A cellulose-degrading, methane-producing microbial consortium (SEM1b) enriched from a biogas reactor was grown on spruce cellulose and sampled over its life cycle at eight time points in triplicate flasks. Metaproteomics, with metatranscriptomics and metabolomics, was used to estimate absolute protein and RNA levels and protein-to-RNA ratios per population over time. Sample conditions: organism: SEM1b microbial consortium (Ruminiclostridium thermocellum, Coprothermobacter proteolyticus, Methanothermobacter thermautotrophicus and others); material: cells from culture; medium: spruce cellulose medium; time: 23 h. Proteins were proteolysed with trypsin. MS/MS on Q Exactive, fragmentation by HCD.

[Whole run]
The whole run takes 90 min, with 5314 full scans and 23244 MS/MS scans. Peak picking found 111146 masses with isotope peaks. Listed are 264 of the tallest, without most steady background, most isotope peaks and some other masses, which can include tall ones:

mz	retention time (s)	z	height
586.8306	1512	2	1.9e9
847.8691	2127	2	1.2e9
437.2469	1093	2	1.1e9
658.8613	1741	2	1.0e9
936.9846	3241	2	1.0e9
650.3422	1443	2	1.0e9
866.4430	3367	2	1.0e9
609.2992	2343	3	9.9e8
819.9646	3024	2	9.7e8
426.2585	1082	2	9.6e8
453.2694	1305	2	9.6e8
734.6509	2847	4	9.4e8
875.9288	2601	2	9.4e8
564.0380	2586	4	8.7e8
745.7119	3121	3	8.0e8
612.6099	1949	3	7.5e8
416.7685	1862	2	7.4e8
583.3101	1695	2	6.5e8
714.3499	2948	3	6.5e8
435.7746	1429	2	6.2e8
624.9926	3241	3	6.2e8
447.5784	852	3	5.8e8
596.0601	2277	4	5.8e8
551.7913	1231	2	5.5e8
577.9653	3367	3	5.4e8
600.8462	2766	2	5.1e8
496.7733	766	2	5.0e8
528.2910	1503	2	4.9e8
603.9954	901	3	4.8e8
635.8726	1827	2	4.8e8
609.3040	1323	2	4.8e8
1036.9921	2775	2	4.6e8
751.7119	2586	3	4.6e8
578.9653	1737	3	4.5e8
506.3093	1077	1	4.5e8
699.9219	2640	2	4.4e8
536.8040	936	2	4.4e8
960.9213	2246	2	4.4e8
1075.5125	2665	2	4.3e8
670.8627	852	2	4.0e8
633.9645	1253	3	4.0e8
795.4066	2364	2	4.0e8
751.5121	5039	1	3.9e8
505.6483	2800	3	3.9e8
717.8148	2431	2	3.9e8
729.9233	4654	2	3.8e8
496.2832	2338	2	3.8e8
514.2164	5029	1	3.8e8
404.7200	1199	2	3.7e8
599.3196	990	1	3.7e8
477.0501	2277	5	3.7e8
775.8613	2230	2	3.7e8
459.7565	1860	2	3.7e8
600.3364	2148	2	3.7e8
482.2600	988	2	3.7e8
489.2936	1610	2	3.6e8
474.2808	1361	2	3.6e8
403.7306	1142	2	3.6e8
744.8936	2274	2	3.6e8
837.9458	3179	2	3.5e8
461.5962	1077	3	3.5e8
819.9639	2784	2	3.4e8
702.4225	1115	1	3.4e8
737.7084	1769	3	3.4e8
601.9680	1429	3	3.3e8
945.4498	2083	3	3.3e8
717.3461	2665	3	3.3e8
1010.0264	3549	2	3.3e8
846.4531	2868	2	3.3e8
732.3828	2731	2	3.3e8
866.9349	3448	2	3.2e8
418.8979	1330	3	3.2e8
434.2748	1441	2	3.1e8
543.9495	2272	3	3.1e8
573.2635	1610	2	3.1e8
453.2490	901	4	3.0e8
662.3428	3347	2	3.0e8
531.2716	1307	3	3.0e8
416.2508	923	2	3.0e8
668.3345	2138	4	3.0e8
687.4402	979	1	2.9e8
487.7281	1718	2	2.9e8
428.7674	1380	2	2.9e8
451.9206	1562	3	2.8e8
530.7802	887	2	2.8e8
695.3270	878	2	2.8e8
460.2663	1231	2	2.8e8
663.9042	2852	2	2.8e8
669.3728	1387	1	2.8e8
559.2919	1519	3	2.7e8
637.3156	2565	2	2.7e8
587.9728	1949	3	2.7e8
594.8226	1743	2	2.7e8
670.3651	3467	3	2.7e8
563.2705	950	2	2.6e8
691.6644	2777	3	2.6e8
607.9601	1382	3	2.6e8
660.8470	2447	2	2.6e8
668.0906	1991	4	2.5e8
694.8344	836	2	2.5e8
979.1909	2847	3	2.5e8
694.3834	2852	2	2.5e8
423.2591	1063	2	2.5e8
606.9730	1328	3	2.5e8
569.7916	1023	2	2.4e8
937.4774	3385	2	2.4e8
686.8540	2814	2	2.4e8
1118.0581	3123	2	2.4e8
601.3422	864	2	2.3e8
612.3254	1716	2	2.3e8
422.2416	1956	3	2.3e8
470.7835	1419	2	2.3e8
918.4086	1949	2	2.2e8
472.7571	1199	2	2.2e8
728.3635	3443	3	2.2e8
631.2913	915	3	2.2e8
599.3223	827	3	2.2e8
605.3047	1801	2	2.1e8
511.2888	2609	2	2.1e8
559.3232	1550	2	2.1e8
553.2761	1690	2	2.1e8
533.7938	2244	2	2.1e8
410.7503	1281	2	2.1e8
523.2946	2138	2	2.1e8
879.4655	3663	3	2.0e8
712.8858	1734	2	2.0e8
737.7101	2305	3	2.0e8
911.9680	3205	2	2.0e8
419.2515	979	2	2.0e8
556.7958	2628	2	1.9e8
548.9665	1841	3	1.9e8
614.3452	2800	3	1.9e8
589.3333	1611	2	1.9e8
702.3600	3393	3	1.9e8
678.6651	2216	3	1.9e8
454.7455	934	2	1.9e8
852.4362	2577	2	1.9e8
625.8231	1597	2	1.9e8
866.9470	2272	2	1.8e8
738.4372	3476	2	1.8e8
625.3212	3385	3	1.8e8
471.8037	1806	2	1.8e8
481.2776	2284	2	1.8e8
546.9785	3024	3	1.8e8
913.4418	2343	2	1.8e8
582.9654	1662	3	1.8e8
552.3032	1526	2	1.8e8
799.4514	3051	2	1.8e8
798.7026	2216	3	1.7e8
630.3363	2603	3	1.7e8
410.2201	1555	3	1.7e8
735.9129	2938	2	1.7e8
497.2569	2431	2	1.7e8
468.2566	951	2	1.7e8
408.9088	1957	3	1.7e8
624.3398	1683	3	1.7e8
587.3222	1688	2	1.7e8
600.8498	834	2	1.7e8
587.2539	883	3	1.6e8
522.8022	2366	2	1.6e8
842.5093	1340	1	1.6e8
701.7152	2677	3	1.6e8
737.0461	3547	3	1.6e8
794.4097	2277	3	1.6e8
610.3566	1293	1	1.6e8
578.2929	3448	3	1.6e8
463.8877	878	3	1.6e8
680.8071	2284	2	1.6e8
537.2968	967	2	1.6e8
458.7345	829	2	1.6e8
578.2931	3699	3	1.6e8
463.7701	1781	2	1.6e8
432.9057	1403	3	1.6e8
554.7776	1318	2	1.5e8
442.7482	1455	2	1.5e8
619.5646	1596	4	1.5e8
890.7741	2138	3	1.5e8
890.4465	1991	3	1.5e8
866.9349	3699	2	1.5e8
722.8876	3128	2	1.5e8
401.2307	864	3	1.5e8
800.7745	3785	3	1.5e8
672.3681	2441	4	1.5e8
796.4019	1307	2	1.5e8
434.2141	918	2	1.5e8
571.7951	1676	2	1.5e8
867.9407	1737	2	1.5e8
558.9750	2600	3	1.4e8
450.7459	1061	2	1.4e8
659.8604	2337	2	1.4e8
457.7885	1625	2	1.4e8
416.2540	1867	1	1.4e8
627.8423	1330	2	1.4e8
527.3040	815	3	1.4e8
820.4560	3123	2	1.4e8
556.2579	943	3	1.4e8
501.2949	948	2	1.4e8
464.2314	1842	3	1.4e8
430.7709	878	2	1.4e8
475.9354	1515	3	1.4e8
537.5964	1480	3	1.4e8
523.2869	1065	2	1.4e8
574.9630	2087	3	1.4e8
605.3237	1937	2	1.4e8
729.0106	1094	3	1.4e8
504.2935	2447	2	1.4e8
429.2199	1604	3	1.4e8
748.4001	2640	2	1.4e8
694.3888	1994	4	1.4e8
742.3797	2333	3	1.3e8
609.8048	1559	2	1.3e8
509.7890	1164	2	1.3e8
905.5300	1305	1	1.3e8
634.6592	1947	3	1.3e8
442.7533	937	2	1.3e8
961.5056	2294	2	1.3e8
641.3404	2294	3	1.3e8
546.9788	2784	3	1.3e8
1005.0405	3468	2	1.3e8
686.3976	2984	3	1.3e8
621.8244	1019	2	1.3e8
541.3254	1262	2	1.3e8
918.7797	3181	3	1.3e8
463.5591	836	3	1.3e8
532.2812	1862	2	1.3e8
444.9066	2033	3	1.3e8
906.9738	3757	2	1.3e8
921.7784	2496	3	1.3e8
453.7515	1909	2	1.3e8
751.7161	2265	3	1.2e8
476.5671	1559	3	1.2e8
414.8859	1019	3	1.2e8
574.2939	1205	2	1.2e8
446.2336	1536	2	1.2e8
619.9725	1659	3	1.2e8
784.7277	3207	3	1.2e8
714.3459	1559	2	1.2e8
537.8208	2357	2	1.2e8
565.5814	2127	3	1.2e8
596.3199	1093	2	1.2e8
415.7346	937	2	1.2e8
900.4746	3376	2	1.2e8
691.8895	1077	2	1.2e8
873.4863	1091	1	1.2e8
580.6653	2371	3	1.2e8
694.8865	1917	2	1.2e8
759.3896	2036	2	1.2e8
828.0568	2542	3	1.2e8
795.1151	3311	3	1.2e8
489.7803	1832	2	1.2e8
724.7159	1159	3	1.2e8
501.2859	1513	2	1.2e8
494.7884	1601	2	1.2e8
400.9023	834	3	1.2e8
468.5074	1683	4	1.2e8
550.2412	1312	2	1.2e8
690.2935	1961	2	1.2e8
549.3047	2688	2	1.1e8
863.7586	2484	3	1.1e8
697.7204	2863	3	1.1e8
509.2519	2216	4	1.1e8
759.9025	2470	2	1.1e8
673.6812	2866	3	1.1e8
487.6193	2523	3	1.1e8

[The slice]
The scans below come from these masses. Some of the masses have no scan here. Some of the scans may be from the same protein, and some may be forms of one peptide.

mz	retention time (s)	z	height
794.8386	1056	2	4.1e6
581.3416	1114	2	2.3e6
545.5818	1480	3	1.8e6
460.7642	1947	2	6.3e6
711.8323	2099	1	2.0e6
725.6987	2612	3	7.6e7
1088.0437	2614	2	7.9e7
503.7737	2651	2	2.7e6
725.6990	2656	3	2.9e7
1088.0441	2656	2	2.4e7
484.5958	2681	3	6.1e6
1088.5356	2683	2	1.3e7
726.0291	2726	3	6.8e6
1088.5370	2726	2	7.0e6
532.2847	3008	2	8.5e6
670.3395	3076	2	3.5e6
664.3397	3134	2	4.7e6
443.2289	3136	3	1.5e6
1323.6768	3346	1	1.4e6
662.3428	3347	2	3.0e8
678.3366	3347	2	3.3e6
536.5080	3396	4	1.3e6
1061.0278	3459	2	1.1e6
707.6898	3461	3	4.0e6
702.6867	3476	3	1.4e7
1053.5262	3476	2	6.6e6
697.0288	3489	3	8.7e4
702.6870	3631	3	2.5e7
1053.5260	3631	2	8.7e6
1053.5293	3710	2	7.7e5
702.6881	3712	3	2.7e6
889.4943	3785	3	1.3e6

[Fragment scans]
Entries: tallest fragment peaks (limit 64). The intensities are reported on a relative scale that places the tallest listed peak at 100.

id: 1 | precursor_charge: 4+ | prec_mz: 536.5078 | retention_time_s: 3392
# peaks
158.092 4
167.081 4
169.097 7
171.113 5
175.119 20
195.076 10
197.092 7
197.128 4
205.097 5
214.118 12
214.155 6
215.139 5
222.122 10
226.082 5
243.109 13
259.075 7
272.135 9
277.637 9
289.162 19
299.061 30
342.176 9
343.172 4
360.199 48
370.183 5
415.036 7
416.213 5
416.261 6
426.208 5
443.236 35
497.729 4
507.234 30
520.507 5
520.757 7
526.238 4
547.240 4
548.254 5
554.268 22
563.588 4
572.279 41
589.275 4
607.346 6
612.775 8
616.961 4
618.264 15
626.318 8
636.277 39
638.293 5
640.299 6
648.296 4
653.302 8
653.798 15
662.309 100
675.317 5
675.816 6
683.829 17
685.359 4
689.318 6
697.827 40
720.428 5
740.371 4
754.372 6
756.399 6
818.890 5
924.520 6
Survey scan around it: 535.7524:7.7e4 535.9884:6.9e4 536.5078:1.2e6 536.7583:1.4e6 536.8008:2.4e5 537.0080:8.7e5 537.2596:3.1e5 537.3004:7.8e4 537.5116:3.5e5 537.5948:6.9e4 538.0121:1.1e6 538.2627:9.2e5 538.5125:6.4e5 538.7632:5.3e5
Fragment annotation:
- y1-NH3, 158.092
- y1, 175.119
- b2-NH3, 197.092
- b2, 214.118
- y2-NH3, 272.135
- y2, 289.162
- b3, 342.176
- y3-NH3, 343.172
- y3, 360.199
- y4-CH4SO, 443.236
- y4, 507.234
- prec-CH4SO^4, 520.507
- prec-CH4SO^4 isotope, 520.757
- y5-CH4SO, 572.279
- y5-H2O, 618.264
- y5, 636.277
- y6-CH4SO, 685.359
- y7-CH4SO, 756.399
Proposed peptide: VNQIGTLTETLDAIEM(+15.99)ANR and a calcium ion in place of two protons (+37.947 Da), position not fixed by the fragments, 0.40
Protein: Enolase (eno, A3DBQ5, Acetivibrio thermocellus), if the peptide is right

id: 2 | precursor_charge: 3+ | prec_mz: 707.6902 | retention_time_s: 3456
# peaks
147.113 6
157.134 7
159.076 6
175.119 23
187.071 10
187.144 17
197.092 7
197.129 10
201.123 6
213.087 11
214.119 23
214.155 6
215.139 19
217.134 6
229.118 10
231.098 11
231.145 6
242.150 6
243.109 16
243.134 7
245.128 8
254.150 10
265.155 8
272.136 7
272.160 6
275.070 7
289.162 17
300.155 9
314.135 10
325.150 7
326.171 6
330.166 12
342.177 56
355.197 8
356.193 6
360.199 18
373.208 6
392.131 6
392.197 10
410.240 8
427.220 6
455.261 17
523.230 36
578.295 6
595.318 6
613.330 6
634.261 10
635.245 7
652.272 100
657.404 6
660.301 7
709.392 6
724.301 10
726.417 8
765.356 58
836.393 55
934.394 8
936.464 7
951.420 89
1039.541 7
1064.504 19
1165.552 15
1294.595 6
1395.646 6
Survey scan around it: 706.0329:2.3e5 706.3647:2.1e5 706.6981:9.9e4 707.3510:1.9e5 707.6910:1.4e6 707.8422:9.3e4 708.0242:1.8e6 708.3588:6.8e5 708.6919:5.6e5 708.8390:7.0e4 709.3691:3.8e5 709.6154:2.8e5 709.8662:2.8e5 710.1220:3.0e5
Fragment annotation:
- internal-GT, 159.076
- y1, 175.119
- internal-DA, 187.071
- internal-TL-CO, 187.144
- b2-NH3, 197.092
- internal-TL-H2O, 197.129
- internal-LD-CO, 201.123
- internal-TE-H2O, 213.087
- b2, 214.119
- internal-QI-CO, 214.155
- internal-TL, 215.139
- internal-LD, 229.118
- internal-TE, 231.098
- internal-QI, 242.150
- internal-NQ, 243.109
- internal-IE, 243.134
- internal-IGT-H2O, 254.150
- y2-NH3, 272.136
- internal-IGT, 272.160
- y2, 289.162
- internal-LDA, 300.155
- b3-NH3, 325.150
- internal-TLD, 330.166
- b3, 342.177
- internal-NQI, 356.193
- y3, 360.199
- internal-GTLT, 373.208
- b4, 455.261
- y4, 523.230
- b6-H2O, 595.318
- b6, 613.330
- y5-H2O, 634.261
- y5-NH3, 635.245
- y5, 652.272
- b7-NH3, 709.392
- b7, 726.417
- y6, 765.356
- y7, 836.393
- y8-NH3, 934.394
- y8, 951.420
- b10-H2O, 1039.541
- y9, 1064.504
- y10, 1165.552
- y11, 1294.595
- y12, 1395.646
Proposed peptide: VNQIGTLTETLDAIEM(+31.99)ANR, 0.90
Protein: Enolase (eno, A3DBQ5, Acetivibrio thermocellus)

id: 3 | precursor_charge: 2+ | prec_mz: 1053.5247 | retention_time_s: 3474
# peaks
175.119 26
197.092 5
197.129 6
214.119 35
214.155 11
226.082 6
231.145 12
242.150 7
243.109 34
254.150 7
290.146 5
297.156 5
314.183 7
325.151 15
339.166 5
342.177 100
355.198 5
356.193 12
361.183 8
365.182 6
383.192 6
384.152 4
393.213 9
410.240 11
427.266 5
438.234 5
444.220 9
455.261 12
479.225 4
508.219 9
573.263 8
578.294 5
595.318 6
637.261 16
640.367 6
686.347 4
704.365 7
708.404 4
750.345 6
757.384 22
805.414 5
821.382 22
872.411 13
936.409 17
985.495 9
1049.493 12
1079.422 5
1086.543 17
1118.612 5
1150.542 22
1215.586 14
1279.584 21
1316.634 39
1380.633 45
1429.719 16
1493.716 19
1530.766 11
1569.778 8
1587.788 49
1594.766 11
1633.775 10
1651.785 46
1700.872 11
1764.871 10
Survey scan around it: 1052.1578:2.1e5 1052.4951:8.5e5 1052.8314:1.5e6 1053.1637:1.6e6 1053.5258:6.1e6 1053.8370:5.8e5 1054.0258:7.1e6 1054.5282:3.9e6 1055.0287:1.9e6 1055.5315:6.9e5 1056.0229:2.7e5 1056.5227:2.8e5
Relative to scan 2, the neutral mass is about 15.01 Da lighter. Shared peaks include that scan's b2, b3, b4 and y1. Shifted by that mass: that scan's y4 to 508.219, y5 to 637.261, y6 to 750.345, y7 to 821.382, y8 to 936.409.
Fragment annotation:
- y1, 175.119
- b2-NH3, 197.092
- b2, 214.119
- internal-QI-CO, 214.155
- internal-QI, 242.150
- internal-NQ, 243.109
- y2, 290.146
- a3, 314.183
- b3-NH3, 325.151
- b3, 342.177
- internal-NQI, 356.193
- y3, 361.183
- a4, 427.266
- b4-NH3, 438.234
- y4-CH4SO, 444.220
- b4, 455.261
- y4, 508.219
- y5-CH4SO, 573.263
- b6-H2O, 595.318
- y5, 637.261
- y6-CH4SO, 686.347
- b7-H2O, 708.404
- y6, 750.345
- y7-CH4SO, 757.384
- y7, 821.382
- y8-CH4SO, 872.411
- y8, 936.409
- y9-CH4SO, 985.495
- y9, 1049.493
- y10-CH4SO, 1086.543
- y10, 1150.542
- y11-CH4SO, 1215.586
- y11, 1279.584
- y12-CH4SO, 1316.634
- y12, 1380.633
- y13-CH4SO, 1429.719
- y13, 1493.716
- y14-CH4SO, 1530.766
- y15-CH4SO, 1587.788
- y14, 1594.766
- y15-H2O, 1633.775
- y15, 1651.785
- y16-CH4SO, 1700.872
- y16, 1764.871
Proposed peptide: VNQIGTLTETLDAIEM(+15.99)AN(+0.98)R, 0.99
Protein: Enolase (eno, A3DBQ5, Acetivibrio thermocellus)

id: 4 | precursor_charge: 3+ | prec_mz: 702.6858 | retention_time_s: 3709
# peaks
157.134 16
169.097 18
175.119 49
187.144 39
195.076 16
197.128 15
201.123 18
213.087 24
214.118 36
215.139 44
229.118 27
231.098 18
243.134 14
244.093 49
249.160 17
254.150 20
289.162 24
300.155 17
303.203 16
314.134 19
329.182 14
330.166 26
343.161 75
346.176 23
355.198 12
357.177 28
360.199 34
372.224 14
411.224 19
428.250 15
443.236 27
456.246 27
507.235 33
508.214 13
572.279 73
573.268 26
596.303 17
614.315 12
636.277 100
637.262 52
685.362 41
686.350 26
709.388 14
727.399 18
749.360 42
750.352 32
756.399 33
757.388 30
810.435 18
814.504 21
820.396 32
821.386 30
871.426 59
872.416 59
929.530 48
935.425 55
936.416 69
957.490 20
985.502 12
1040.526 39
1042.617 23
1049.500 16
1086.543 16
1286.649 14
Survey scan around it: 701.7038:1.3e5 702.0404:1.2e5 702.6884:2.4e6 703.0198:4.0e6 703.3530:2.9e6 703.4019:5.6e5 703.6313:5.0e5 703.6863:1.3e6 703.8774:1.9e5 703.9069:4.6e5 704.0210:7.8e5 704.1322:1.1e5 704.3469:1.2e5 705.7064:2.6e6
Against scan 2, the neutral mass is about 15.01 Da lighter. Shared peaks include scan 2's b2, y1, y2 and y3.
Fragment annotation:
- y1, 175.119
- b2, 214.118
- y2, 289.162
- internal-Q(+0.98)IG, 300.155
- internal-TLD, 330.166
- b3, 343.161
- internal-NQ(+0.98)I, 357.177
- y3, 360.199
- a4, 428.250
- y4-CH4SO, 443.236
- b4, 456.246
- y4, 507.235
- y5-CH4SO, 572.279
- b6-H2O, 596.303
- b6, 614.315
- y5, 636.277
- y6-CH4SO, 685.362
- b7-H2O, 709.388
- b7, 727.399
- y6, 749.360
- y7-CH4SO, 756.399
- b8-H2O, 810.435
- y7, 820.396
- y8-CH4SO, 871.426
- y8, 935.425
- b9, 957.490
- b10-H2O, 1040.526
- b12, 1286.649
Proposed peptide: VNQ(+0.98)IGTLTETLDAIEM(+15.99)ANR, 0.95
Protein: Enolase (eno, A3DBQ5, Acetivibrio thermocellus)

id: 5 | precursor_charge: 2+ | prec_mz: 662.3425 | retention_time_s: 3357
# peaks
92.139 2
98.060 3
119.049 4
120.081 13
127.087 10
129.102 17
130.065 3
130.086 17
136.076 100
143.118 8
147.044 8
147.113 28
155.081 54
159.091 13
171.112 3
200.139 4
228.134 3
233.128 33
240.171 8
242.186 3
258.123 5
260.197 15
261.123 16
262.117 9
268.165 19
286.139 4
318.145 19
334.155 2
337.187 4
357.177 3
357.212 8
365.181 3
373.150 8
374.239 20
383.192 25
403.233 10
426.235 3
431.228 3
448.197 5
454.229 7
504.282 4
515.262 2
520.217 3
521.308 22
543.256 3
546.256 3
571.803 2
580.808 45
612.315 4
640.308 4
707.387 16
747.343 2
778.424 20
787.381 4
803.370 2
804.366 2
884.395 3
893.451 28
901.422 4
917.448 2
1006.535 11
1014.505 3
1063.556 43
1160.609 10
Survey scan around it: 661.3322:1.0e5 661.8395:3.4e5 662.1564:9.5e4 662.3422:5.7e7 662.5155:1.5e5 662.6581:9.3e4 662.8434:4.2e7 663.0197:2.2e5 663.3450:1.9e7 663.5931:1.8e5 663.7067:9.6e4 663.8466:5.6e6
Fragment annotation:
- imm. F, 120.081
- internal-PG-CO, 127.087
- y1-H2O, 129.102
- y1-NH3, 130.086
- imm. Y, 136.076
- internal-GL-CO, 143.118
- y1, 147.113
- internal-PG, 155.081
- imm. W, 159.091
- internal-GL, 171.112
- internal-NL-CO, 200.139
- internal-NL, 228.134
- a2, 233.128
- y2-H2O, 242.186
- internal-AW, 258.123
- y2, 260.197
- b2, 261.123
- internal-FN, 262.117
- internal-PGL, 268.165
- internal-GLD, 286.139
- b3, 318.145
- internal-WF, 334.155
- internal-GLDA, 357.177
- y3-NH3, 357.212
- internal-DAW, 373.150
- y3, 374.239
- internal-PGLD, 383.192
- a4, 403.233
- b4, 431.228
- internal-WFN, 448.197
- internal-PGLDA, 454.229
- y4-NH3, 504.282
- internal-DAWF, 520.217
- y4, 521.308
- b5, 546.256
- y10-H2O^2, 571.803
- y10^2, 580.808
- internal-PGLDAW, 640.308
- y5, 707.387
- y6, 778.424
- b7, 803.370
- y7, 893.451
- y8, 1006.535
- y9, 1063.556
- y10, 1160.609
Proposed peptide: YPGLDAWFNLK, 0.99
Protein: Enolase (eno, A3DBQ5, Acetivibrio thermocellus)

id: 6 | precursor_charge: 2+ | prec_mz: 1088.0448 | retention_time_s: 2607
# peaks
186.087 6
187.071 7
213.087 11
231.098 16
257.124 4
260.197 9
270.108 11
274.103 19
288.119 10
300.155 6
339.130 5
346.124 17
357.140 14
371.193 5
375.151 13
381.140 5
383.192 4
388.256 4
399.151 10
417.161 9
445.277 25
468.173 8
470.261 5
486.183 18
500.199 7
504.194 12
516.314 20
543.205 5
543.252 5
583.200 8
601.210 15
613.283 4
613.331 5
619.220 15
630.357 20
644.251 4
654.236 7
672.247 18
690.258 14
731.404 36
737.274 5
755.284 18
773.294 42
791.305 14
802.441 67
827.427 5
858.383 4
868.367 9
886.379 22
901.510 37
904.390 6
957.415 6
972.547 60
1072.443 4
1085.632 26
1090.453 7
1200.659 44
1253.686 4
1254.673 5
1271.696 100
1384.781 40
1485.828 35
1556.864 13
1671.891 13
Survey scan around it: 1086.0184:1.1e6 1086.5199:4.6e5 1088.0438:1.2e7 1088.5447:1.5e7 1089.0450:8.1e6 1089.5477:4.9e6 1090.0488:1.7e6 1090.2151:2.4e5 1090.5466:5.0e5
Fragment annotation:
- internal-NA, 186.087
- internal-GE, 187.071
- internal-ET-H2O, 213.087
- internal-ET, 231.098
- internal-AGQ, 257.124
- y2, 260.197
- internal-GET-H2O, 270.108
- b3, 274.103
- internal-GET, 288.119
- internal-IAD, 300.155
- internal-TED, 346.124
- b4-H2O, 357.140
- internal-ADIA, 371.193
- b4, 375.151
- y3, 388.256
- internal-GETE, 417.161
- y4, 445.277
- b5-H2O, 486.183
- b5, 504.194
- y5, 516.314
- b6-H2O, 601.210
- y6-NH3, 613.331
- b6, 619.220
- y6, 630.357
- b7-H2O, 672.247
- b7, 690.258
- y7, 731.404
- b8-H2O, 773.294
- b8, 791.305
- y8, 802.441
- b9-H2O, 886.379
- y9, 901.510
- b9, 904.390
- b10-H2O, 957.415
- y10, 972.547
- b11-H2O, 1072.443
- y11, 1085.632
- b11, 1090.453
- y12, 1200.659
- y13-H2O, 1253.686
- y13-NH3, 1254.673
- y13, 1271.696
- y14, 1384.781
- y15, 1485.828
- y16, 1556.864
- y17, 1671.891
Proposed peptide: SGETEDATIADIAVATNAGQIK, 0.99
Protein: Enolase (eno, A3DBQ5, Acetivibrio thermocellus)

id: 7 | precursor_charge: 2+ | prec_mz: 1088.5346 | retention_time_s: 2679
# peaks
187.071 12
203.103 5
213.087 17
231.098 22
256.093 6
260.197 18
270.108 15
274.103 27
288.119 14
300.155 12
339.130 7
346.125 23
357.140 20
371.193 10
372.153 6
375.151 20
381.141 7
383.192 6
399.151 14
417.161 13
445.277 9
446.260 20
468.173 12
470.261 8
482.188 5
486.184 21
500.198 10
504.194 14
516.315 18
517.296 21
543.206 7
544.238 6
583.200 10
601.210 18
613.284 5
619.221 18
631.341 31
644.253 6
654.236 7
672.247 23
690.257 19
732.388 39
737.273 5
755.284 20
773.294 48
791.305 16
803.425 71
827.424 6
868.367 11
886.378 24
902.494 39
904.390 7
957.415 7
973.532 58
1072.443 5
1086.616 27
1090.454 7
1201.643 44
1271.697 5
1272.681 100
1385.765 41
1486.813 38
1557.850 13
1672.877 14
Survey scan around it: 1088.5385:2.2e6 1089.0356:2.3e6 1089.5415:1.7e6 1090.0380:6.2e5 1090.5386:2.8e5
Compared with scan 6, this peptide measures about 0.98 Da heavier. Recurring here: scan 6's b4, b5, b6, b7, b8, b9, b11 and y2. Moved by the same mass: scan 6's y4 to 446.260, y5 to 517.296, y6 to 631.341, y7 to 732.388, y8 to 803.425.
Fragment annotation:
- internal-GE, 187.071
- internal-ET-CO, 203.103
- internal-ET-H2O, 213.087
- internal-ET, 231.098
- b3-H2O, 256.093
- y2, 260.197
- internal-GET-H2O, 270.108
- b3, 274.103
- internal-GET, 288.119
- internal-IAD, 300.155
- internal-TED, 346.125
- b4-H2O, 357.140
- internal-ADIA, 371.193
- internal-NAGQ(+0.98), 372.153
- b4, 375.151
- internal-GETE, 417.161
- y4, 446.260
- b5-H2O, 486.184
- b5, 504.194
- y5, 517.296
- b6-H2O, 601.210
- b6, 619.221
- y6, 631.341
- b7-H2O, 672.247
- b7, 690.257
- y7, 732.388
- b8-H2O, 773.294
- b8, 791.305
- y8, 803.425
- b9-H2O, 886.378
- y9, 902.494
- b9, 904.390
- b10-H2O, 957.415
- y10, 973.532
- b11-H2O, 1072.443
- y11, 1086.616
- b11, 1090.454
- y12, 1201.643
- y13, 1272.681
- y14, 1385.765
- y15, 1486.813
- y16, 1557.850
- y17, 1672.877
Proposed peptide: SGETEDATIADIAVATNAGQ(+0.98)IK, 0.60; alternatively SGETEDATIADIAVATN(+0.98)AGQIK, 0.35
Positional isomers that this scan does not fully resolve.
Protein: Enolase (eno, A3DBQ5, Acetivibrio thermocellus)

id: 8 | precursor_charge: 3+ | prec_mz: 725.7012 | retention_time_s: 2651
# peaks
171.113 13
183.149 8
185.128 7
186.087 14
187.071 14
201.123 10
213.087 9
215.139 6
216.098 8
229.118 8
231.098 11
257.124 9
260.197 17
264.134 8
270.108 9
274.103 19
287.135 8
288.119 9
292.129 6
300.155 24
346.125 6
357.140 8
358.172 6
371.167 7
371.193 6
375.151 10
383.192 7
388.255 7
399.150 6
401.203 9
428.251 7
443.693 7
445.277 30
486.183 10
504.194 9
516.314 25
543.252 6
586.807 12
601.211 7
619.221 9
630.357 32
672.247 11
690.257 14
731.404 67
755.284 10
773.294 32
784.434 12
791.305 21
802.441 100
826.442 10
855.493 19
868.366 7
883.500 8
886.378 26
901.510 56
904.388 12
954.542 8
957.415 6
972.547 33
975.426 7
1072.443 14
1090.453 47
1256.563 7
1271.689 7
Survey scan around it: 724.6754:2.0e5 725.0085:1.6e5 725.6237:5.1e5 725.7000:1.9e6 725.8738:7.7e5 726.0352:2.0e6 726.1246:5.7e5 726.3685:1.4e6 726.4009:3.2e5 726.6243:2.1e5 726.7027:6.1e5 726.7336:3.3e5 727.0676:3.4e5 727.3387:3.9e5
The same neutral mass as scan 6, in a different charge state. Shared peaks include that scan's y4, y5, y6, y7, y8, y9, y10 and y13.
Fragment annotation:
- internal-AV, 171.113
- internal-IA, 185.128
- internal-NA, 186.087
- internal-GE, 187.071
- internal-DI-CO, 201.123
- internal-ET-H2O, 213.087
- internal-TI, 215.139
- internal-TN, 216.098
- internal-DI, 229.118
- internal-ET, 231.098
- internal-AGQ, 257.124
- y2, 260.197
- internal-GET-H2O, 270.108
- b3, 274.103
- internal-ATN, 287.135
- internal-GET, 288.119
- internal-IAD, 300.155
- internal-TED, 346.125
- b4-H2O, 357.140
- internal-ATNA, 358.172
- internal-NAGQ, 371.167
- internal-ADIA, 371.193
- b4, 375.151
- y3, 388.255
- internal-DATI, 401.203
- y4-NH3, 428.251
- y4, 445.277
- b5-H2O, 486.183
- b5, 504.194
- y5, 516.314
- b6-H2O, 601.211
- b6, 619.221
- y6, 630.357
- b7-H2O, 672.247
- b7, 690.257
- y7, 731.404
- b8-H2O, 773.294
- y8-H2O, 784.434
- b8, 791.305
- y8, 802.441
- y9-H2O, 883.500
- b9-H2O, 886.378
- y9, 901.510
- b9, 904.388
- y10-H2O, 954.542
- b10-H2O, 957.415
- y10, 972.547
- b10, 975.426
- b11-H2O, 1072.443
- b11, 1090.453
- b13-H2O, 1256.563
- y13, 1271.689
Proposed peptide: SGETEDATIADIAVATNAGQIK, 0.99
Protein: Enolase (eno, A3DBQ5, Acetivibrio thermocellus)

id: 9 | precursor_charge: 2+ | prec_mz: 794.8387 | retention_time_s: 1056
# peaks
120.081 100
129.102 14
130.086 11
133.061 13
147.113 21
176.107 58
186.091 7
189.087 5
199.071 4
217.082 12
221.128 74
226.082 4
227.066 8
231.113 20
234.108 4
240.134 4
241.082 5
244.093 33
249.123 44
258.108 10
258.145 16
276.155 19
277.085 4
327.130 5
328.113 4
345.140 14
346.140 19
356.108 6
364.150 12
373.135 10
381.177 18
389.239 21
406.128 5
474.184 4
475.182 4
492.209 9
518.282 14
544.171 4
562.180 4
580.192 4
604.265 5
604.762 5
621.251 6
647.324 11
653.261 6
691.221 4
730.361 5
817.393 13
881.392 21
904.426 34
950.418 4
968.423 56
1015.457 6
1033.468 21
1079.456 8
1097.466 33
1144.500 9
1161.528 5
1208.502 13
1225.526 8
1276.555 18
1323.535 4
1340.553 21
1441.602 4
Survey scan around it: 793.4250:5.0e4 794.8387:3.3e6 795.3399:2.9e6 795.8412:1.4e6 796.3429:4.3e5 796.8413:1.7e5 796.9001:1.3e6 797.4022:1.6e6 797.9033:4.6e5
Fragment annotation: none made
Proposed peptide: no reliable match

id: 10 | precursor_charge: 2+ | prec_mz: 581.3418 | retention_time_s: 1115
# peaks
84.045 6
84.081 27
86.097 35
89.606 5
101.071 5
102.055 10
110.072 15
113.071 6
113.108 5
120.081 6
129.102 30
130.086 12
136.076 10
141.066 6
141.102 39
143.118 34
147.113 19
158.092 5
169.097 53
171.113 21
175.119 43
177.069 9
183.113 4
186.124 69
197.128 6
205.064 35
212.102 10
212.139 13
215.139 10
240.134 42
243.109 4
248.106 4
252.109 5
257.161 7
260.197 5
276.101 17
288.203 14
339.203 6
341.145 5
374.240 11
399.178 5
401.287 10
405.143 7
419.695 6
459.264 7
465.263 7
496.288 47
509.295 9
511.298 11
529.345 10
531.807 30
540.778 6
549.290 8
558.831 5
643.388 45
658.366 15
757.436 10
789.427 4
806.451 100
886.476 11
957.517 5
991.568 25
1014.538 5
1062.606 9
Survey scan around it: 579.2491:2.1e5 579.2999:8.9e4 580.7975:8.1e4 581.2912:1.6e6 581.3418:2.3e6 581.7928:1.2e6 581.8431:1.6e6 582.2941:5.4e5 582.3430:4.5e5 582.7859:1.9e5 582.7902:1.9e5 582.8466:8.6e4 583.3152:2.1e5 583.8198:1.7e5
Fragment annotation:
- imm. Q-NH3, 84.045
- imm. L/I, 86.097
- imm. Q, 101.071
- imm. Y, 136.076
- a2, 143.118
- y1-NH3, 158.092
- b2, 171.113
- y1, 175.119
- internal-NQ, 243.109
- internal-AK(+57.02), 257.161
- y2, 288.203
- b3-NH3, 339.203
- y3, 401.287
- y7^2, 496.288
- y4, 529.345
- y8^2, 531.807
- y5, 643.388
- y6-NH3, 789.427
- y6, 806.451
- y7, 991.568
- y8, 1062.606
Proposed peptide: VAK(+57.02)YNQLLR, 0.90
Protein: Enolase (eno, A3DBQ5, Acetivibrio thermocellus)

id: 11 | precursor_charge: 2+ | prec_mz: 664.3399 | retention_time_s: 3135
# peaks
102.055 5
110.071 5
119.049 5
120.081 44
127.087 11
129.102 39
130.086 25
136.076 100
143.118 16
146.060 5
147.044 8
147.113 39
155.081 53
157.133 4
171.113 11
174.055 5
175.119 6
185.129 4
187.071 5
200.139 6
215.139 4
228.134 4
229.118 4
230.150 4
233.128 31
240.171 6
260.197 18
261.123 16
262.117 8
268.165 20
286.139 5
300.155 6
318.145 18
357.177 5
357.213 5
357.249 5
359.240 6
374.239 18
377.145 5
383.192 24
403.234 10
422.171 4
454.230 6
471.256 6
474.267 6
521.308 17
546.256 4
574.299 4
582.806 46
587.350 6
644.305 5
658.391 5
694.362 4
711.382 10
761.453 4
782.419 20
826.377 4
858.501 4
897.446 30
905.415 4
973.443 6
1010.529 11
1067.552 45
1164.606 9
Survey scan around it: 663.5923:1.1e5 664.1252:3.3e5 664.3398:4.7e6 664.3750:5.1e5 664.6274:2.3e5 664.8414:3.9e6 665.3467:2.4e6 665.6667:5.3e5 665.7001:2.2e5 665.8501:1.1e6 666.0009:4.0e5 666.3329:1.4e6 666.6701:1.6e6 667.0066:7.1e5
Against scan 5, the neutral mass is about 3.99 Da heavier. The peaks in common include that scan's b2, b3, b5, y1, y2, y3 and y4. Moved by the same mass: scan 5's y5 to 711.382, y6 to 782.419, y7 to 897.446, y8 to 1010.529, y9 to 1067.552.
Fragment annotation:
- imm. F, 120.081
- internal-PG-CO, 127.087
- y1-H2O, 129.102
- y1-NH3, 130.086
- imm. Y, 136.076
- internal-GL-CO, 143.118
- y1, 147.113
- internal-PG, 155.081
- internal-GL, 171.113
- internal-DA, 187.071
- internal-NL-CO, 200.139
- internal-NL, 228.134
- internal-LD, 229.118
- a2, 233.128
- y2, 260.197
- b2, 261.123
- internal-AW(+3.99), 262.117
- internal-PGL, 268.165
- internal-GLD, 286.139
- internal-LDA, 300.155
- b3, 318.145
- internal-GLDA, 357.177
- y3-NH3, 357.213
- y3, 374.239
- internal-DAW(+3.99), 377.145
- internal-PGLD, 383.192
- internal-PGLDA, 454.230
- y4, 521.308
- b5, 546.256
- y10^2, 582.806
- internal-PGLDAW(+3.99), 644.305
- y5-NH3, 694.362
- y5, 711.382
- y6, 782.419
- y7, 897.446
- y8, 1010.529
- y9, 1067.552
- y10, 1164.606
Proposed peptide: YPGLDAW(+3.99)FNLK, 0.90
Protein: Enolase (eno, A3DBQ5, Acetivibrio thermocellus)

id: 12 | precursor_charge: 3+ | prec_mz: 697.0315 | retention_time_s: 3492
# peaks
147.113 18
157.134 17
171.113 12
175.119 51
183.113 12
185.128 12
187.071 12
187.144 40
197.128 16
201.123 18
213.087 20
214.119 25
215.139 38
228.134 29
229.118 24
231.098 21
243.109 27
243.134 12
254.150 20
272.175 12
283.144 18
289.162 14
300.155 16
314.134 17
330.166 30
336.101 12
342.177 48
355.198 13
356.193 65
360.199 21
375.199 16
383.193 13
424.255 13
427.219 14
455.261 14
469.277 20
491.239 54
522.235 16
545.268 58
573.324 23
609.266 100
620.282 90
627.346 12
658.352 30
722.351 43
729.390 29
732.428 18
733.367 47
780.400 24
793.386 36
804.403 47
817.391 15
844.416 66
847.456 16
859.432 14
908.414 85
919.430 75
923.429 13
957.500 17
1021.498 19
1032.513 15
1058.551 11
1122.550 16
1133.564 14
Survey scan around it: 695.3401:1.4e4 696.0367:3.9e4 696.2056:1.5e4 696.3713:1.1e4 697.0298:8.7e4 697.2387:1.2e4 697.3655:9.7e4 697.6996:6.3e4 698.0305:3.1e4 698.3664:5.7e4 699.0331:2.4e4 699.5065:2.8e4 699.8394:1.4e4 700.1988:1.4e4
Against scan 2, the neutral mass is about 31.98 Da lighter. Recurring here: that scan's b2, b3, b4, y1, y2 and y3. Shifted by that mass: that scan's y5 to 620.282, y6 to 733.367, y7 to 804.403, y8 to 919.430, y9 to 1032.513.
Fragment annotation:
- y1, 175.119
- b2, 214.119
- y2, 289.162
- internal-LDA, 300.155
- internal-TLD, 330.166
- b3, 342.177
- internal-NQI, 356.193
- y3, 360.199
- b4, 455.261
- y4, 491.239
- y5, 620.282
- y6, 733.367
- y7, 804.403
- y8, 919.430
- y9, 1032.513
- y10, 1133.564
Proposed peptide: VNQIGTLTETLDAIEMANR, 0.90
Protein: Enolase (eno, A3DBQ5, Acetivibrio thermocellus)

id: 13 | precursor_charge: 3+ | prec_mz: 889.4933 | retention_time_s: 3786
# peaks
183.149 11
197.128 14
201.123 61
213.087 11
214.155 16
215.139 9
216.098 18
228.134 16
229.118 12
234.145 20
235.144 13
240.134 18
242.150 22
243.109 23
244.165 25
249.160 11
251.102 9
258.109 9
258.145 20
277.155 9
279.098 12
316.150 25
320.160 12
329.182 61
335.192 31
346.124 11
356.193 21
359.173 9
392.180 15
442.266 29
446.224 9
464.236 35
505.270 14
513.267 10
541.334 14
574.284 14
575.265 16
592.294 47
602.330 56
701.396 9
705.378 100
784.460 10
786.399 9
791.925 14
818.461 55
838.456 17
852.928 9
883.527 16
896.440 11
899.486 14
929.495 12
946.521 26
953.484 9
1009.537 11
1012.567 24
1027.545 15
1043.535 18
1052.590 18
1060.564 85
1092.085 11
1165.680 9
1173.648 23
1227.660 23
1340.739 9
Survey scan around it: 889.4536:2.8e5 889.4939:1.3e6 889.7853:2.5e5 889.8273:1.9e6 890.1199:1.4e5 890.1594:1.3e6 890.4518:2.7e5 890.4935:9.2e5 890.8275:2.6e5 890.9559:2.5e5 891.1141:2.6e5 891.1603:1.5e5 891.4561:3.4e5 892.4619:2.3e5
Fragment annotation: none made
Proposed peptide: no reliable match
Seems to contain ions of: AVSLDYLLSTC(+57.02)DYITIHVPFNPK, 3+, precursor 889.46. Ions: y2 244.165, b3 258.145, y5 602.330, y6 701.396, y7 838.456, y9 1052.590, y10 1165.680

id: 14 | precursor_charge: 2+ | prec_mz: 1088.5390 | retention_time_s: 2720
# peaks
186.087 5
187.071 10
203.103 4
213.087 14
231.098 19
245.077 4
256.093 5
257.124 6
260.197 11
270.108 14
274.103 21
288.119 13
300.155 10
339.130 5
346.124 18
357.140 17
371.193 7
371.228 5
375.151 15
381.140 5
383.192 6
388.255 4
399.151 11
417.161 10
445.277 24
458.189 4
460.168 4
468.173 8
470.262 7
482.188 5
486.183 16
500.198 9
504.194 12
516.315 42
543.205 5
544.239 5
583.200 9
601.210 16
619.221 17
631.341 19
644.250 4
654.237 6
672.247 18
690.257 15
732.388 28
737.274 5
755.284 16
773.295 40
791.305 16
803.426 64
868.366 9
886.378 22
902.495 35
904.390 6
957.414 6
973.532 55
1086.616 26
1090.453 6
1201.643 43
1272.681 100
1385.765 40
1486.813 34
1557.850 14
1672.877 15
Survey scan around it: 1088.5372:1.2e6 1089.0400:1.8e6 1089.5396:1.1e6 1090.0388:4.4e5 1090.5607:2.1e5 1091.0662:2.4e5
Against scan 8, this peptide measures about 0.98 Da heavier. The peaks in common include scan 8's b7, b8, b9, b11, y2, y3, y4 and y5. Shifted by that mass: that scan's y6 to 631.341, y7 to 732.388, y8 to 803.426, y9 to 902.495, y10 to 973.532.
Fragment annotation:
- internal-GQ, 186.087
- internal-GE, 187.071
- internal-ET-CO, 203.103
- internal-ET-H2O, 213.087
- internal-ET, 231.098
- internal-ED, 245.077
- b3-H2O, 256.093
- internal-AGQ, 257.124
- y2, 260.197
- internal-GET-H2O, 270.108
- b3, 274.103
- internal-GET, 288.119
- internal-IAD, 300.155
- internal-TED, 346.124
- b4-H2O, 357.140
- internal-ADIA, 371.193
- y3-NH3, 371.228
- b4, 375.151
- y3, 388.255
- internal-GETE, 417.161
- y4, 445.277
- b5-H2O, 486.183
- b5, 504.194
- y5, 516.315
- b6-H2O, 601.210
- b6, 619.221
- y6, 631.341
- b7-H2O, 672.247
- b7, 690.257
- y7, 732.388
- b8-H2O, 773.295
- b8, 791.305
- y8, 803.426
- b9-H2O, 886.378
- y9, 902.495
- b9, 904.390
- b10-H2O, 957.414
- y10, 973.532
- y11, 1086.616
- b11, 1090.453
- y12, 1201.643
- y13, 1272.681
- y14, 1385.765
- y15, 1486.813
- y16, 1557.850
- y17, 1672.877
Proposed peptide: SGETEDATIADIAVATN(+0.98)AGQIK, 0.99
Protein: Enolase (eno, A3DBQ5, Acetivibrio thermocellus)

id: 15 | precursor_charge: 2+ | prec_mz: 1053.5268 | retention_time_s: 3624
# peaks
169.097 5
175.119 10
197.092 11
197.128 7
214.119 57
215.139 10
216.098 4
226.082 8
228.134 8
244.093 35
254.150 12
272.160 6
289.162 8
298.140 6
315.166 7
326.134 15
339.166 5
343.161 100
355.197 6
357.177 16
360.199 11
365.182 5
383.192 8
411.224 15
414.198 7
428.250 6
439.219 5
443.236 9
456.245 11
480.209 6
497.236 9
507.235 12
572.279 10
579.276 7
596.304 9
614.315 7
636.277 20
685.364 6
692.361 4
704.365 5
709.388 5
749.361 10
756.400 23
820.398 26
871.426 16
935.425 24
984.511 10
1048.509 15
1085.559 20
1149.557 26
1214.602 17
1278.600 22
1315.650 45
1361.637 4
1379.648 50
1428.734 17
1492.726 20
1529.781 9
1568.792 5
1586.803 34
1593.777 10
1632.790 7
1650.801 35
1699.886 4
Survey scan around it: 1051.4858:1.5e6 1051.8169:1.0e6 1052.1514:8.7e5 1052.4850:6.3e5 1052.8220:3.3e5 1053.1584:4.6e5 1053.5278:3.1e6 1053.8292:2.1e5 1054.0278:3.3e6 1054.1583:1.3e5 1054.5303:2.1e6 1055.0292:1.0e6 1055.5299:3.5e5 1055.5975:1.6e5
The same neutral mass as scan 4, in a different charge state. Recurring here: that scan's y1, y2, y3, y4, y5, y6, y7 and y8.
Fragment annotation:
- y1, 175.119
- b2-NH3, 197.092
- internal-TL-H2O, 197.128
- b2, 214.119
- internal-TL, 215.139
- internal-NQ(+0.98)-CO, 216.098
- internal-NQ(+0.98), 244.093
- internal-IGT-H2O, 254.150
- internal-IGT, 272.160
- y2, 289.162
- a3, 315.166
- b3-NH3, 326.134
- b3, 343.161
- internal-NQ(+0.98)I, 357.177
- y3, 360.199
- internal-NQ(+0.98)IG, 414.198
- a4, 428.250
- b4-NH3, 439.219
- y4-CH4SO, 443.236
- b4, 456.245
- y4, 507.235
- y5-CH4SO, 572.279
- b6-H2O, 596.304
- b6, 614.315
- y5, 636.277
- y6-CH4SO, 685.364
- b7-H2O, 709.388
- y6, 749.361
- y7-CH4SO, 756.400
- y7, 820.398
- y8-CH4SO, 871.426
- y8, 935.425
- y9-CH4SO, 984.511
- y9, 1048.509
- y10-CH4SO, 1085.559
- y10, 1149.557
- y11-CH4SO, 1214.602
- y11, 1278.600
- y12-CH4SO, 1315.650
- y12-H2O, 1361.637
- y12, 1379.648
- y13-CH4SO, 1428.734
- y13, 1492.726
- y14-CH4SO, 1529.781
- y15-CH4SO, 1586.803
- y14, 1593.777
- y15-H2O, 1632.790
- y15, 1650.801
- y16-CH4SO, 1699.886
Proposed peptide: VNQ(+0.98)IGTLTETLDAIEM(+15.99)ANR, 0.95
Protein: Enolase (eno, A3DBQ5, Acetivibrio thermocellus)

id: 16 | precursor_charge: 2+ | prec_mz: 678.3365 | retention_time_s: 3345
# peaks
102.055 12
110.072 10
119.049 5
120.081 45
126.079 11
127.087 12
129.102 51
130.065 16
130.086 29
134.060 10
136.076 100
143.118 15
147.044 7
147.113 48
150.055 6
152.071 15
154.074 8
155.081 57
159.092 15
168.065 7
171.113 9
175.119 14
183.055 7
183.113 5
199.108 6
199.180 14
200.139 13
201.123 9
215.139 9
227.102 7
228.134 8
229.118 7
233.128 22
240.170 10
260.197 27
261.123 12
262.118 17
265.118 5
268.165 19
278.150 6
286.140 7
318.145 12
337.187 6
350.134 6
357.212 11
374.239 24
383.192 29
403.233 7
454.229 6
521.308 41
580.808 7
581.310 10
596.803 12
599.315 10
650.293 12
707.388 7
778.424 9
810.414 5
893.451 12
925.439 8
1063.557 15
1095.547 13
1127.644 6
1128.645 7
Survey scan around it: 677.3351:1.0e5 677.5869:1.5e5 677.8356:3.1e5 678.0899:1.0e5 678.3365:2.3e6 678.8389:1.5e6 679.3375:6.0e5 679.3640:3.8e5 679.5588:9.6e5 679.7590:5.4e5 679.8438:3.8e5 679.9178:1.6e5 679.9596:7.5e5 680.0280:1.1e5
Fragment annotation: none made
Proposed peptide: not identified

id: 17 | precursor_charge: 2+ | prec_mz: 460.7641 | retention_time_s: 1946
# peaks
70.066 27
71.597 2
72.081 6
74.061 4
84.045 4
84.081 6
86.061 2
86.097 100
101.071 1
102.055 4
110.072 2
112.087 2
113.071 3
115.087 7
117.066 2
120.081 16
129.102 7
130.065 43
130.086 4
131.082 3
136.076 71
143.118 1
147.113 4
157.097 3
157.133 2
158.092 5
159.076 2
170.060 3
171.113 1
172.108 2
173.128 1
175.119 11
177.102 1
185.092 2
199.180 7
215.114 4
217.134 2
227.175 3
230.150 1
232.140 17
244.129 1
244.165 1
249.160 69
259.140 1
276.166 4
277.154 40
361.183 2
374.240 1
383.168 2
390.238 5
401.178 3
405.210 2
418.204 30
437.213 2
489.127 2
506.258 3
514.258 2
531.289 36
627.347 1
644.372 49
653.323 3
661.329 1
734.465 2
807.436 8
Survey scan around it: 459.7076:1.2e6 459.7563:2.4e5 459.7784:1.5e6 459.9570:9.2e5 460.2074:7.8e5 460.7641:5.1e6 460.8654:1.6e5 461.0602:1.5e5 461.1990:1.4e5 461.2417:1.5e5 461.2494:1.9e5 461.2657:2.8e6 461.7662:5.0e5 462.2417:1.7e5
Fragment annotation:
- imm. E-H2O, 84.045
- imm. L/I, 86.097
- imm. E, 102.055
- imm. R-NH3, 112.087
- imm. Y, 136.076
- internal-LG-CO, 143.118
- y1-NH3, 158.092
- internal-LG, 171.113
- y1, 175.119
- internal-LL-CO, 199.180
- y2-NH3, 215.114
- internal-LL, 227.175
- y2, 232.140
- a2, 249.160
- b2, 277.154
- y3, 361.183
- b3, 390.238
- y4-NH3, 401.178
- y4, 418.204
- y5-NH3, 514.258
- y5, 531.289
- y6-NH3, 627.347
- y6, 644.372
- y7, 807.436
Proposed peptide: LYLLGEGR, 0.95
Protein: Adenosylhomocysteinase (ahcY, L7VS45, Thermoclostridium stercorarium)

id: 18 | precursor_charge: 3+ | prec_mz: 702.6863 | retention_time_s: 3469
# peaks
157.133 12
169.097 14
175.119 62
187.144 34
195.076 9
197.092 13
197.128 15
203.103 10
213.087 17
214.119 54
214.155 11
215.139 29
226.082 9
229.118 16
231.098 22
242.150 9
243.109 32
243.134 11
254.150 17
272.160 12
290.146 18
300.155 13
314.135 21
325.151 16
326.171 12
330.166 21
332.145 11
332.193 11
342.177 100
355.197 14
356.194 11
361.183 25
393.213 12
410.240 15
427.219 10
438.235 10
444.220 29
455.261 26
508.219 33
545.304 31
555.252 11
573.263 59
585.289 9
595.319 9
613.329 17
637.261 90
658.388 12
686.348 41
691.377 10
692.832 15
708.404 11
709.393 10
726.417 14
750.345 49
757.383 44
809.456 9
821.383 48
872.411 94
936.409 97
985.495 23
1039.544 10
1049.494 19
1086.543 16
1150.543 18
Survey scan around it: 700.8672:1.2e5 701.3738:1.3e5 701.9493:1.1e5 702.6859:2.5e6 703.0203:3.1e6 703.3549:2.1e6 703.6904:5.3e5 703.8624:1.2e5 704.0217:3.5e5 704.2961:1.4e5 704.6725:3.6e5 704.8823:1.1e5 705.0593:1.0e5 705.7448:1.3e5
The same neutral mass as scan 3, in a different charge state and at about the same time. Shared peaks include that scan's y3, y4, y5, y6, y7, y8, y9 and y10.
Fragment annotation:
- y1, 175.119
- internal-TL-CO, 187.144
- b2-NH3, 197.092
- internal-TL-H2O, 197.128
- internal-TE-CO, 203.103
- internal-TE-H2O, 213.087
- b2, 214.119
- internal-QI-CO, 214.155
- internal-TL, 215.139
- internal-LD, 229.118
- internal-TE, 231.098
- internal-QI, 242.150
- internal-NQ, 243.109
- internal-IE, 243.134
- internal-IGT-H2O, 254.150
- internal-IGT, 272.160
- y2, 290.146
- internal-LDA, 300.155
- internal-TET-H2O, 314.135
- b3-NH3, 325.151
- internal-TLD, 330.166
- internal-TET, 332.145
- b3, 342.177
- internal-NQI, 356.194
- y3, 361.183
- b4-NH3, 438.235
- y4-CH4SO, 444.220
- b4, 455.261
- y4, 508.219
- y5-CH4SO, 573.263
- b6-H2O, 595.319
- b6, 613.329
- y5, 637.261
- y6-CH4SO, 686.348
- b7-H2O, 708.404
- b7-NH3, 709.393
- b7, 726.417
- y6, 750.345
- y7-CH4SO, 757.383
- b8-H2O, 809.456
- y7, 821.383
- y8-CH4SO, 872.411
- y8, 936.409
- y9-CH4SO, 985.495
- b10-H2O, 1039.544
- y9, 1049.494
- y10-CH4SO, 1086.543
- y10, 1150.543
Proposed peptide: VNQIGTLTETLDAIEM(+15.99)AN(+0.98)R, 0.99
Protein: Enolase (eno, A3DBQ5, Acetivibrio thermocellus)

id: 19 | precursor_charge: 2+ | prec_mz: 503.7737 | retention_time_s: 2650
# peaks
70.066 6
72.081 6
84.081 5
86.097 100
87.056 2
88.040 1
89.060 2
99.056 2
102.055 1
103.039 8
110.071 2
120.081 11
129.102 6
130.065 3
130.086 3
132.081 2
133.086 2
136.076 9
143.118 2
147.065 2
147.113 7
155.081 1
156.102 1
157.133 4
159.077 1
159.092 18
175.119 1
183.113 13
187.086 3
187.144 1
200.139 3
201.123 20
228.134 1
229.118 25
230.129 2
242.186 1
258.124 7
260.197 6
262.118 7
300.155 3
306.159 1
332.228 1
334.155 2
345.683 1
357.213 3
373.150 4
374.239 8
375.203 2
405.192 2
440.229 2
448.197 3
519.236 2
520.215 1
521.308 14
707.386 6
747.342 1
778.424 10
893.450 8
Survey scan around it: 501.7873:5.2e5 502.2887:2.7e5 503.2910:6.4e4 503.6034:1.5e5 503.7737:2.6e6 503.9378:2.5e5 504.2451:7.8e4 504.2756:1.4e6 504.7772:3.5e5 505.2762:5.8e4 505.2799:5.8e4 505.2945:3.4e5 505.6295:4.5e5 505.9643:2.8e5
Relative to scan 5, this peptide measures about 317.14 Da lighter. The peaks in common include scan 5's y1, y2, y3, y4, y5, y6 and y7. Shifted by that mass: scan 5's b5 to 229.118 (b2 here).
Fragment annotation:
- imm. K-NH3, 84.081
- imm. L/I, 86.097
- imm. N, 87.056
- imm. D, 88.040
- imm. F, 120.081
- y1-H2O, 129.102
- y1-NH3, 130.086
- y1, 147.113
- imm. W, 159.092
- internal-NL-CO, 200.139
- a2, 201.123
- internal-NL, 228.134
- b2, 229.118
- internal-AW-CO, 230.129
- y2-H2O, 242.186
- internal-AW, 258.124
- y2, 260.197
- internal-FN, 262.118
- b3, 300.155
- internal-WF-CO, 306.159
- internal-WF, 334.155
- y5-NH3^2, 345.683
- y3-NH3, 357.213
- internal-DAW, 373.150
- y3, 374.239
- internal-FNL, 375.203
- internal-AWF, 405.192
- internal-WFN, 448.197
- internal-AWFN, 519.236
- internal-DAWF, 520.215
- y4, 521.308
- y5, 707.386
- b6, 747.342
- y6, 778.424
- y7, 893.450
Proposed peptide: LDAWFNLK, 0.99
Protein: Enolase (eno, A3DBQ5, Acetivibrio thermocellus)

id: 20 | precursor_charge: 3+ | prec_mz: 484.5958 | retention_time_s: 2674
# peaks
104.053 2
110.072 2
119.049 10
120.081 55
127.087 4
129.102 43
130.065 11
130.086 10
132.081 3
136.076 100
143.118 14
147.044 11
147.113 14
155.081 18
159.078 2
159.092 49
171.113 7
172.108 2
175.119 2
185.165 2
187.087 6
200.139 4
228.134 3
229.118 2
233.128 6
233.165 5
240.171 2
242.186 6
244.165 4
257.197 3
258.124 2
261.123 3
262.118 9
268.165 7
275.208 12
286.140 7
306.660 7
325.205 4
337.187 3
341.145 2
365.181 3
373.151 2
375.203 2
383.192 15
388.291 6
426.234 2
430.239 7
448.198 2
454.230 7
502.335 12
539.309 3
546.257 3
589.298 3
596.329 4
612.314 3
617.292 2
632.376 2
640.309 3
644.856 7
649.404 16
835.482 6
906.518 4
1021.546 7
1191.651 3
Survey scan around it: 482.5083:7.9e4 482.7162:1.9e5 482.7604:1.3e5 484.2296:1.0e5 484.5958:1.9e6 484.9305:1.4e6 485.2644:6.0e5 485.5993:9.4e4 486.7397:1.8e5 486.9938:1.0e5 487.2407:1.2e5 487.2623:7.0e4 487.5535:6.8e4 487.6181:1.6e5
Against scan 5, this peptide measures about 128.10 Da heavier. The peaks in common include that scan's b2, b5 and y1. Moved by the same mass: that scan's y2 to 388.291 (y3 here), y3 to 502.335 (y4 here), y4 to 649.404 (y5 here), y5 to 835.482 (y6 here), y6 to 906.518 (y7 here).
Fragment annotation:
- imm. F, 120.081
- internal-PG-CO, 127.087
- y1-H2O, 129.102
- y1-NH3, 130.086
- imm. Y, 136.076
- internal-GL-CO, 143.118
- y1, 147.113
- internal-PG, 155.081
- imm. W, 159.092
- internal-GL, 171.113
- internal-NL-CO, 200.139
- internal-NL, 228.134
- internal-LD, 229.118
- a2, 233.128
- internal-LK, 242.186
- y2-H2O, 257.197
- internal-AW, 258.124
- b2, 261.123
- internal-FN, 262.118
- internal-PGL, 268.165
- y2, 275.208
- internal-GLD, 286.140
- y5^2, 325.205
- internal-DAW, 373.151
- internal-FNL, 375.203
- internal-PGLD, 383.192
- y3, 388.291
- y11^3, 430.239
- internal-WFN, 448.198
- internal-PGLDA, 454.230
- y4, 502.335
- b5, 546.257
- a6, 589.298
- y10^2, 596.329
- b6, 617.292
- y5-NH3, 632.376
- internal-PGLDAW, 640.309
- y11^2, 644.856
- y5, 649.404
- y6, 835.482
- y7, 906.518
- y8, 1021.546
- y10, 1191.651
Proposed peptide: YPGLDAWFNLKK, 0.99
Protein: Enolase (eno, A3DBQ5, Acetivibrio thermocellus)

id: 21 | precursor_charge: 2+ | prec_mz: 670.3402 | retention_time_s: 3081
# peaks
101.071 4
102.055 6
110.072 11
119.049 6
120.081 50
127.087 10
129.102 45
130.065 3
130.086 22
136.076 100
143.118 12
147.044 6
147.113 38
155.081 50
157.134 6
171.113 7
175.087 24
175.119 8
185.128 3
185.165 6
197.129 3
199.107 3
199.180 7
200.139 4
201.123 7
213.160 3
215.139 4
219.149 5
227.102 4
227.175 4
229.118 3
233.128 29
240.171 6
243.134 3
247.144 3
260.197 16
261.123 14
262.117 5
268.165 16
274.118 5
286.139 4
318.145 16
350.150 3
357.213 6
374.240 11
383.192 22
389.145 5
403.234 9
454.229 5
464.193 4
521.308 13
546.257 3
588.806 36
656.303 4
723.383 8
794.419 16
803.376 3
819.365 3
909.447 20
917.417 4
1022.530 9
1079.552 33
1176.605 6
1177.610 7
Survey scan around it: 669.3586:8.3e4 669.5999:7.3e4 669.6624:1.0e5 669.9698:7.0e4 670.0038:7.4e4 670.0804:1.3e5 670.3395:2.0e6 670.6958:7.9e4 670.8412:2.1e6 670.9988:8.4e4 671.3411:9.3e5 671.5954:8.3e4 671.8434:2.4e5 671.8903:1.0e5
Relative to scan 5, this peptide measures about 16.00 Da heavier. Shared peaks include that scan's b2, b3, b5, y1, y2, y3 and y4. Shifted by that mass: that scan's b7 to 819.365, y5 to 723.383, y6 to 794.419, y7 to 909.447, y8 to 1022.530.
Fragment annotation:
- imm. F, 120.081
- internal-PG-CO, 127.087
- y1-H2O, 129.102
- y1-NH3, 130.086
- imm. Y, 136.076
- internal-GL-CO, 143.118
- y1, 147.113
- internal-PG, 155.081
- internal-GL, 171.113
- internal-LD-CO, 201.123
- internal-LD, 229.118
- a2, 233.128
- y2, 260.197
- b2, 261.123
- internal-FN, 262.117
- internal-PGL, 268.165
- internal-AW(+15.99), 274.118
- internal-GLD, 286.139
- b3, 318.145
- internal-W(+15.99)F, 350.150
- y3-NH3, 357.213
- y3, 374.240
- internal-PGLD, 383.192
- internal-DAW(+15.99), 389.145
- internal-PGLDA, 454.229
- internal-W(+15.99)FN, 464.193
- y4, 521.308
- b5, 546.257
- y10^2, 588.806
- internal-PGLDAW(+15.99), 656.303
- y5, 723.383
- y6, 794.419
- b7, 819.365
- y7, 909.447
- y8, 1022.530
- y9, 1079.552
- y10, 1176.605
- y10 isotope, 1177.610
Proposed peptide: YPGLDAW(+15.99)FNLK, 0.90
Protein: Enolase (eno, A3DBQ5, Acetivibrio thermocellus)

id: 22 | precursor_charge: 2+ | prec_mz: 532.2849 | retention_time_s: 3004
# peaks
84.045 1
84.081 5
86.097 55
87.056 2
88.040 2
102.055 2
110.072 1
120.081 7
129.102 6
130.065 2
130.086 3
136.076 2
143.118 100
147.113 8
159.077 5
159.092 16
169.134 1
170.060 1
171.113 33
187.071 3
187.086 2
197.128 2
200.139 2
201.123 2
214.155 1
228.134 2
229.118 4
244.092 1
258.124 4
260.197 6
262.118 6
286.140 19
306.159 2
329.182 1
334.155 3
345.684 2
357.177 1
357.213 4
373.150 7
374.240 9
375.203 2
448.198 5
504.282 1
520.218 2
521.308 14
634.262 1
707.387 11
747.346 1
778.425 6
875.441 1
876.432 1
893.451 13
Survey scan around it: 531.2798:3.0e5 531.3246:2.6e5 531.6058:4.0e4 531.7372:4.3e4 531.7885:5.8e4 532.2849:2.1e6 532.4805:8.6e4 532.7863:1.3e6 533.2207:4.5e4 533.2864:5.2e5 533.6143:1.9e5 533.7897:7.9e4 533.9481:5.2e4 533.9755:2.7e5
Against scan 19, this peptide measures about 57.02 Da heavier. Recurring here: that scan's y1, y2, y3, y4, y5, y6 and y7. Moved by the same mass: scan 19's b2 to 286.140 (b3 here), b3 to 357.177 (b4 here).
Fragment annotation:
- imm. K-NH3, 84.081
- imm. L/I, 86.097
- imm. N, 87.056
- imm. D, 88.040
- imm. F, 120.081
- y1-H2O, 129.102
- y1-NH3, 130.086
- a2, 143.118
- y1, 147.113
- internal-DA-CO, 159.077
- imm. W, 159.092
- b2, 171.113
- internal-DA, 187.071
- internal-NL-CO, 200.139
- internal-LD-CO, 201.123
- internal-NL, 228.134
- internal-LD, 229.118
- internal-AW, 258.124
- y2, 260.197
- internal-FN, 262.118
- b3, 286.140
- internal-WF-CO, 306.159
- a4, 329.182
- internal-WF, 334.155
- y5-NH3^2, 345.684
- b4, 357.177
- y3-NH3, 357.213
- internal-DAW, 373.150
- y3, 374.240
- internal-FNL, 375.203
- internal-WFN, 448.198
- y4-NH3, 504.282
- internal-DAWF, 520.218
- y4, 521.308
- y5, 707.387
- y6, 778.425
- y7-H2O, 875.441
- y7-NH3, 876.432
- y7, 893.451
Proposed peptide: GLDAWFNLK, 0.99
Protein: Enolase (eno, A3DBQ5, Acetivibrio thermocellus)

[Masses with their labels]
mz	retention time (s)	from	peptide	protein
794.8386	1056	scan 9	unassigned	-
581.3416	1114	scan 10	VAK(+57.02)YNQLLR	eno
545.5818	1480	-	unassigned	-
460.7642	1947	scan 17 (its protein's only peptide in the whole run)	LYLLGEGR	ahcY (rests on one peptide)
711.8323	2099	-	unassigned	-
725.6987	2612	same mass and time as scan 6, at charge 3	SGETEDATIADIAVATNAGQIK	eno
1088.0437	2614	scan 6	SGETEDATIADIAVATNAGQIK	eno
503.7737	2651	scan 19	LDAWFNLK	eno
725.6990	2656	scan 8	SGETEDATIADIAVATNAGQIK	eno
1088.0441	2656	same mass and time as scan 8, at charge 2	SGETEDATIADIAVATNAGQIK	eno
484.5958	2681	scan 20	YPGLDAWFNLKK	eno
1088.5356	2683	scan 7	SGETEDATIADIAVATNAGQ(+0.98)IK (site uncertain)	eno
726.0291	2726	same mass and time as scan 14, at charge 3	SGETEDATIADIAVATN(+0.98)AGQIK	eno
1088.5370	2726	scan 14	SGETEDATIADIAVATN(+0.98)AGQIK	eno
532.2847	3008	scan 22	GLDAWFNLK	eno
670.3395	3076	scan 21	YPGLDAW(+15.99)FNLK	eno
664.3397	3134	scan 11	YPGLDAW(+3.99)FNLK	eno
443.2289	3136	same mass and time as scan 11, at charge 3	YPGLDAW(+3.99)FNLK	eno
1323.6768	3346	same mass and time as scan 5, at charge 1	YPGLDAWFNLK	eno
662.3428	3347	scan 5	YPGLDAWFNLK	eno
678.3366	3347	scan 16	unassigned	-
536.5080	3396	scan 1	VNQIGTLTETLDAIEM(+15.99)ANR with a calcium ion in place of two protons (+37.947 Da) (unlocalised) (only a guess)	eno, if the peptide is right
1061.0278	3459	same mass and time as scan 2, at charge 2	VNQIGTLTETLDAIEM(+31.99)ANR	eno
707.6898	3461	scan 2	VNQIGTLTETLDAIEM(+31.99)ANR	eno
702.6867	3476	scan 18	VNQIGTLTETLDAIEM(+15.99)AN(+0.98)R	eno
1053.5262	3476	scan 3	VNQIGTLTETLDAIEM(+15.99)AN(+0.98)R	eno
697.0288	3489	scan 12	VNQIGTLTETLDAIEMANR	eno
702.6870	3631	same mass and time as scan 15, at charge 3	VNQ(+0.98)IGTLTETLDAIEM(+15.99)ANR	eno
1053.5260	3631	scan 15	VNQ(+0.98)IGTLTETLDAIEM(+15.99)ANR	eno
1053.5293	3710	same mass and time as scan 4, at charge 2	VNQ(+0.98)IGTLTETLDAIEM(+15.99)ANR	eno
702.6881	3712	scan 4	VNQ(+0.98)IGTLTETLDAIEM(+15.99)ANR	eno
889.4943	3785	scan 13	unassigned	-

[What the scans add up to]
- Scans 2, 3, 4, 5, 6, 7, 8, 10, 11, 12, 14, 15, 18, 19, 20, 21 and 22: 7 peptides of Enolase (eno, A3DBQ5, Acetivibrio thermocellus). These scans cover residues 342-360, 371-392, 402-410 and 421-432 of its 433 residues. Scan 1 may belong here too.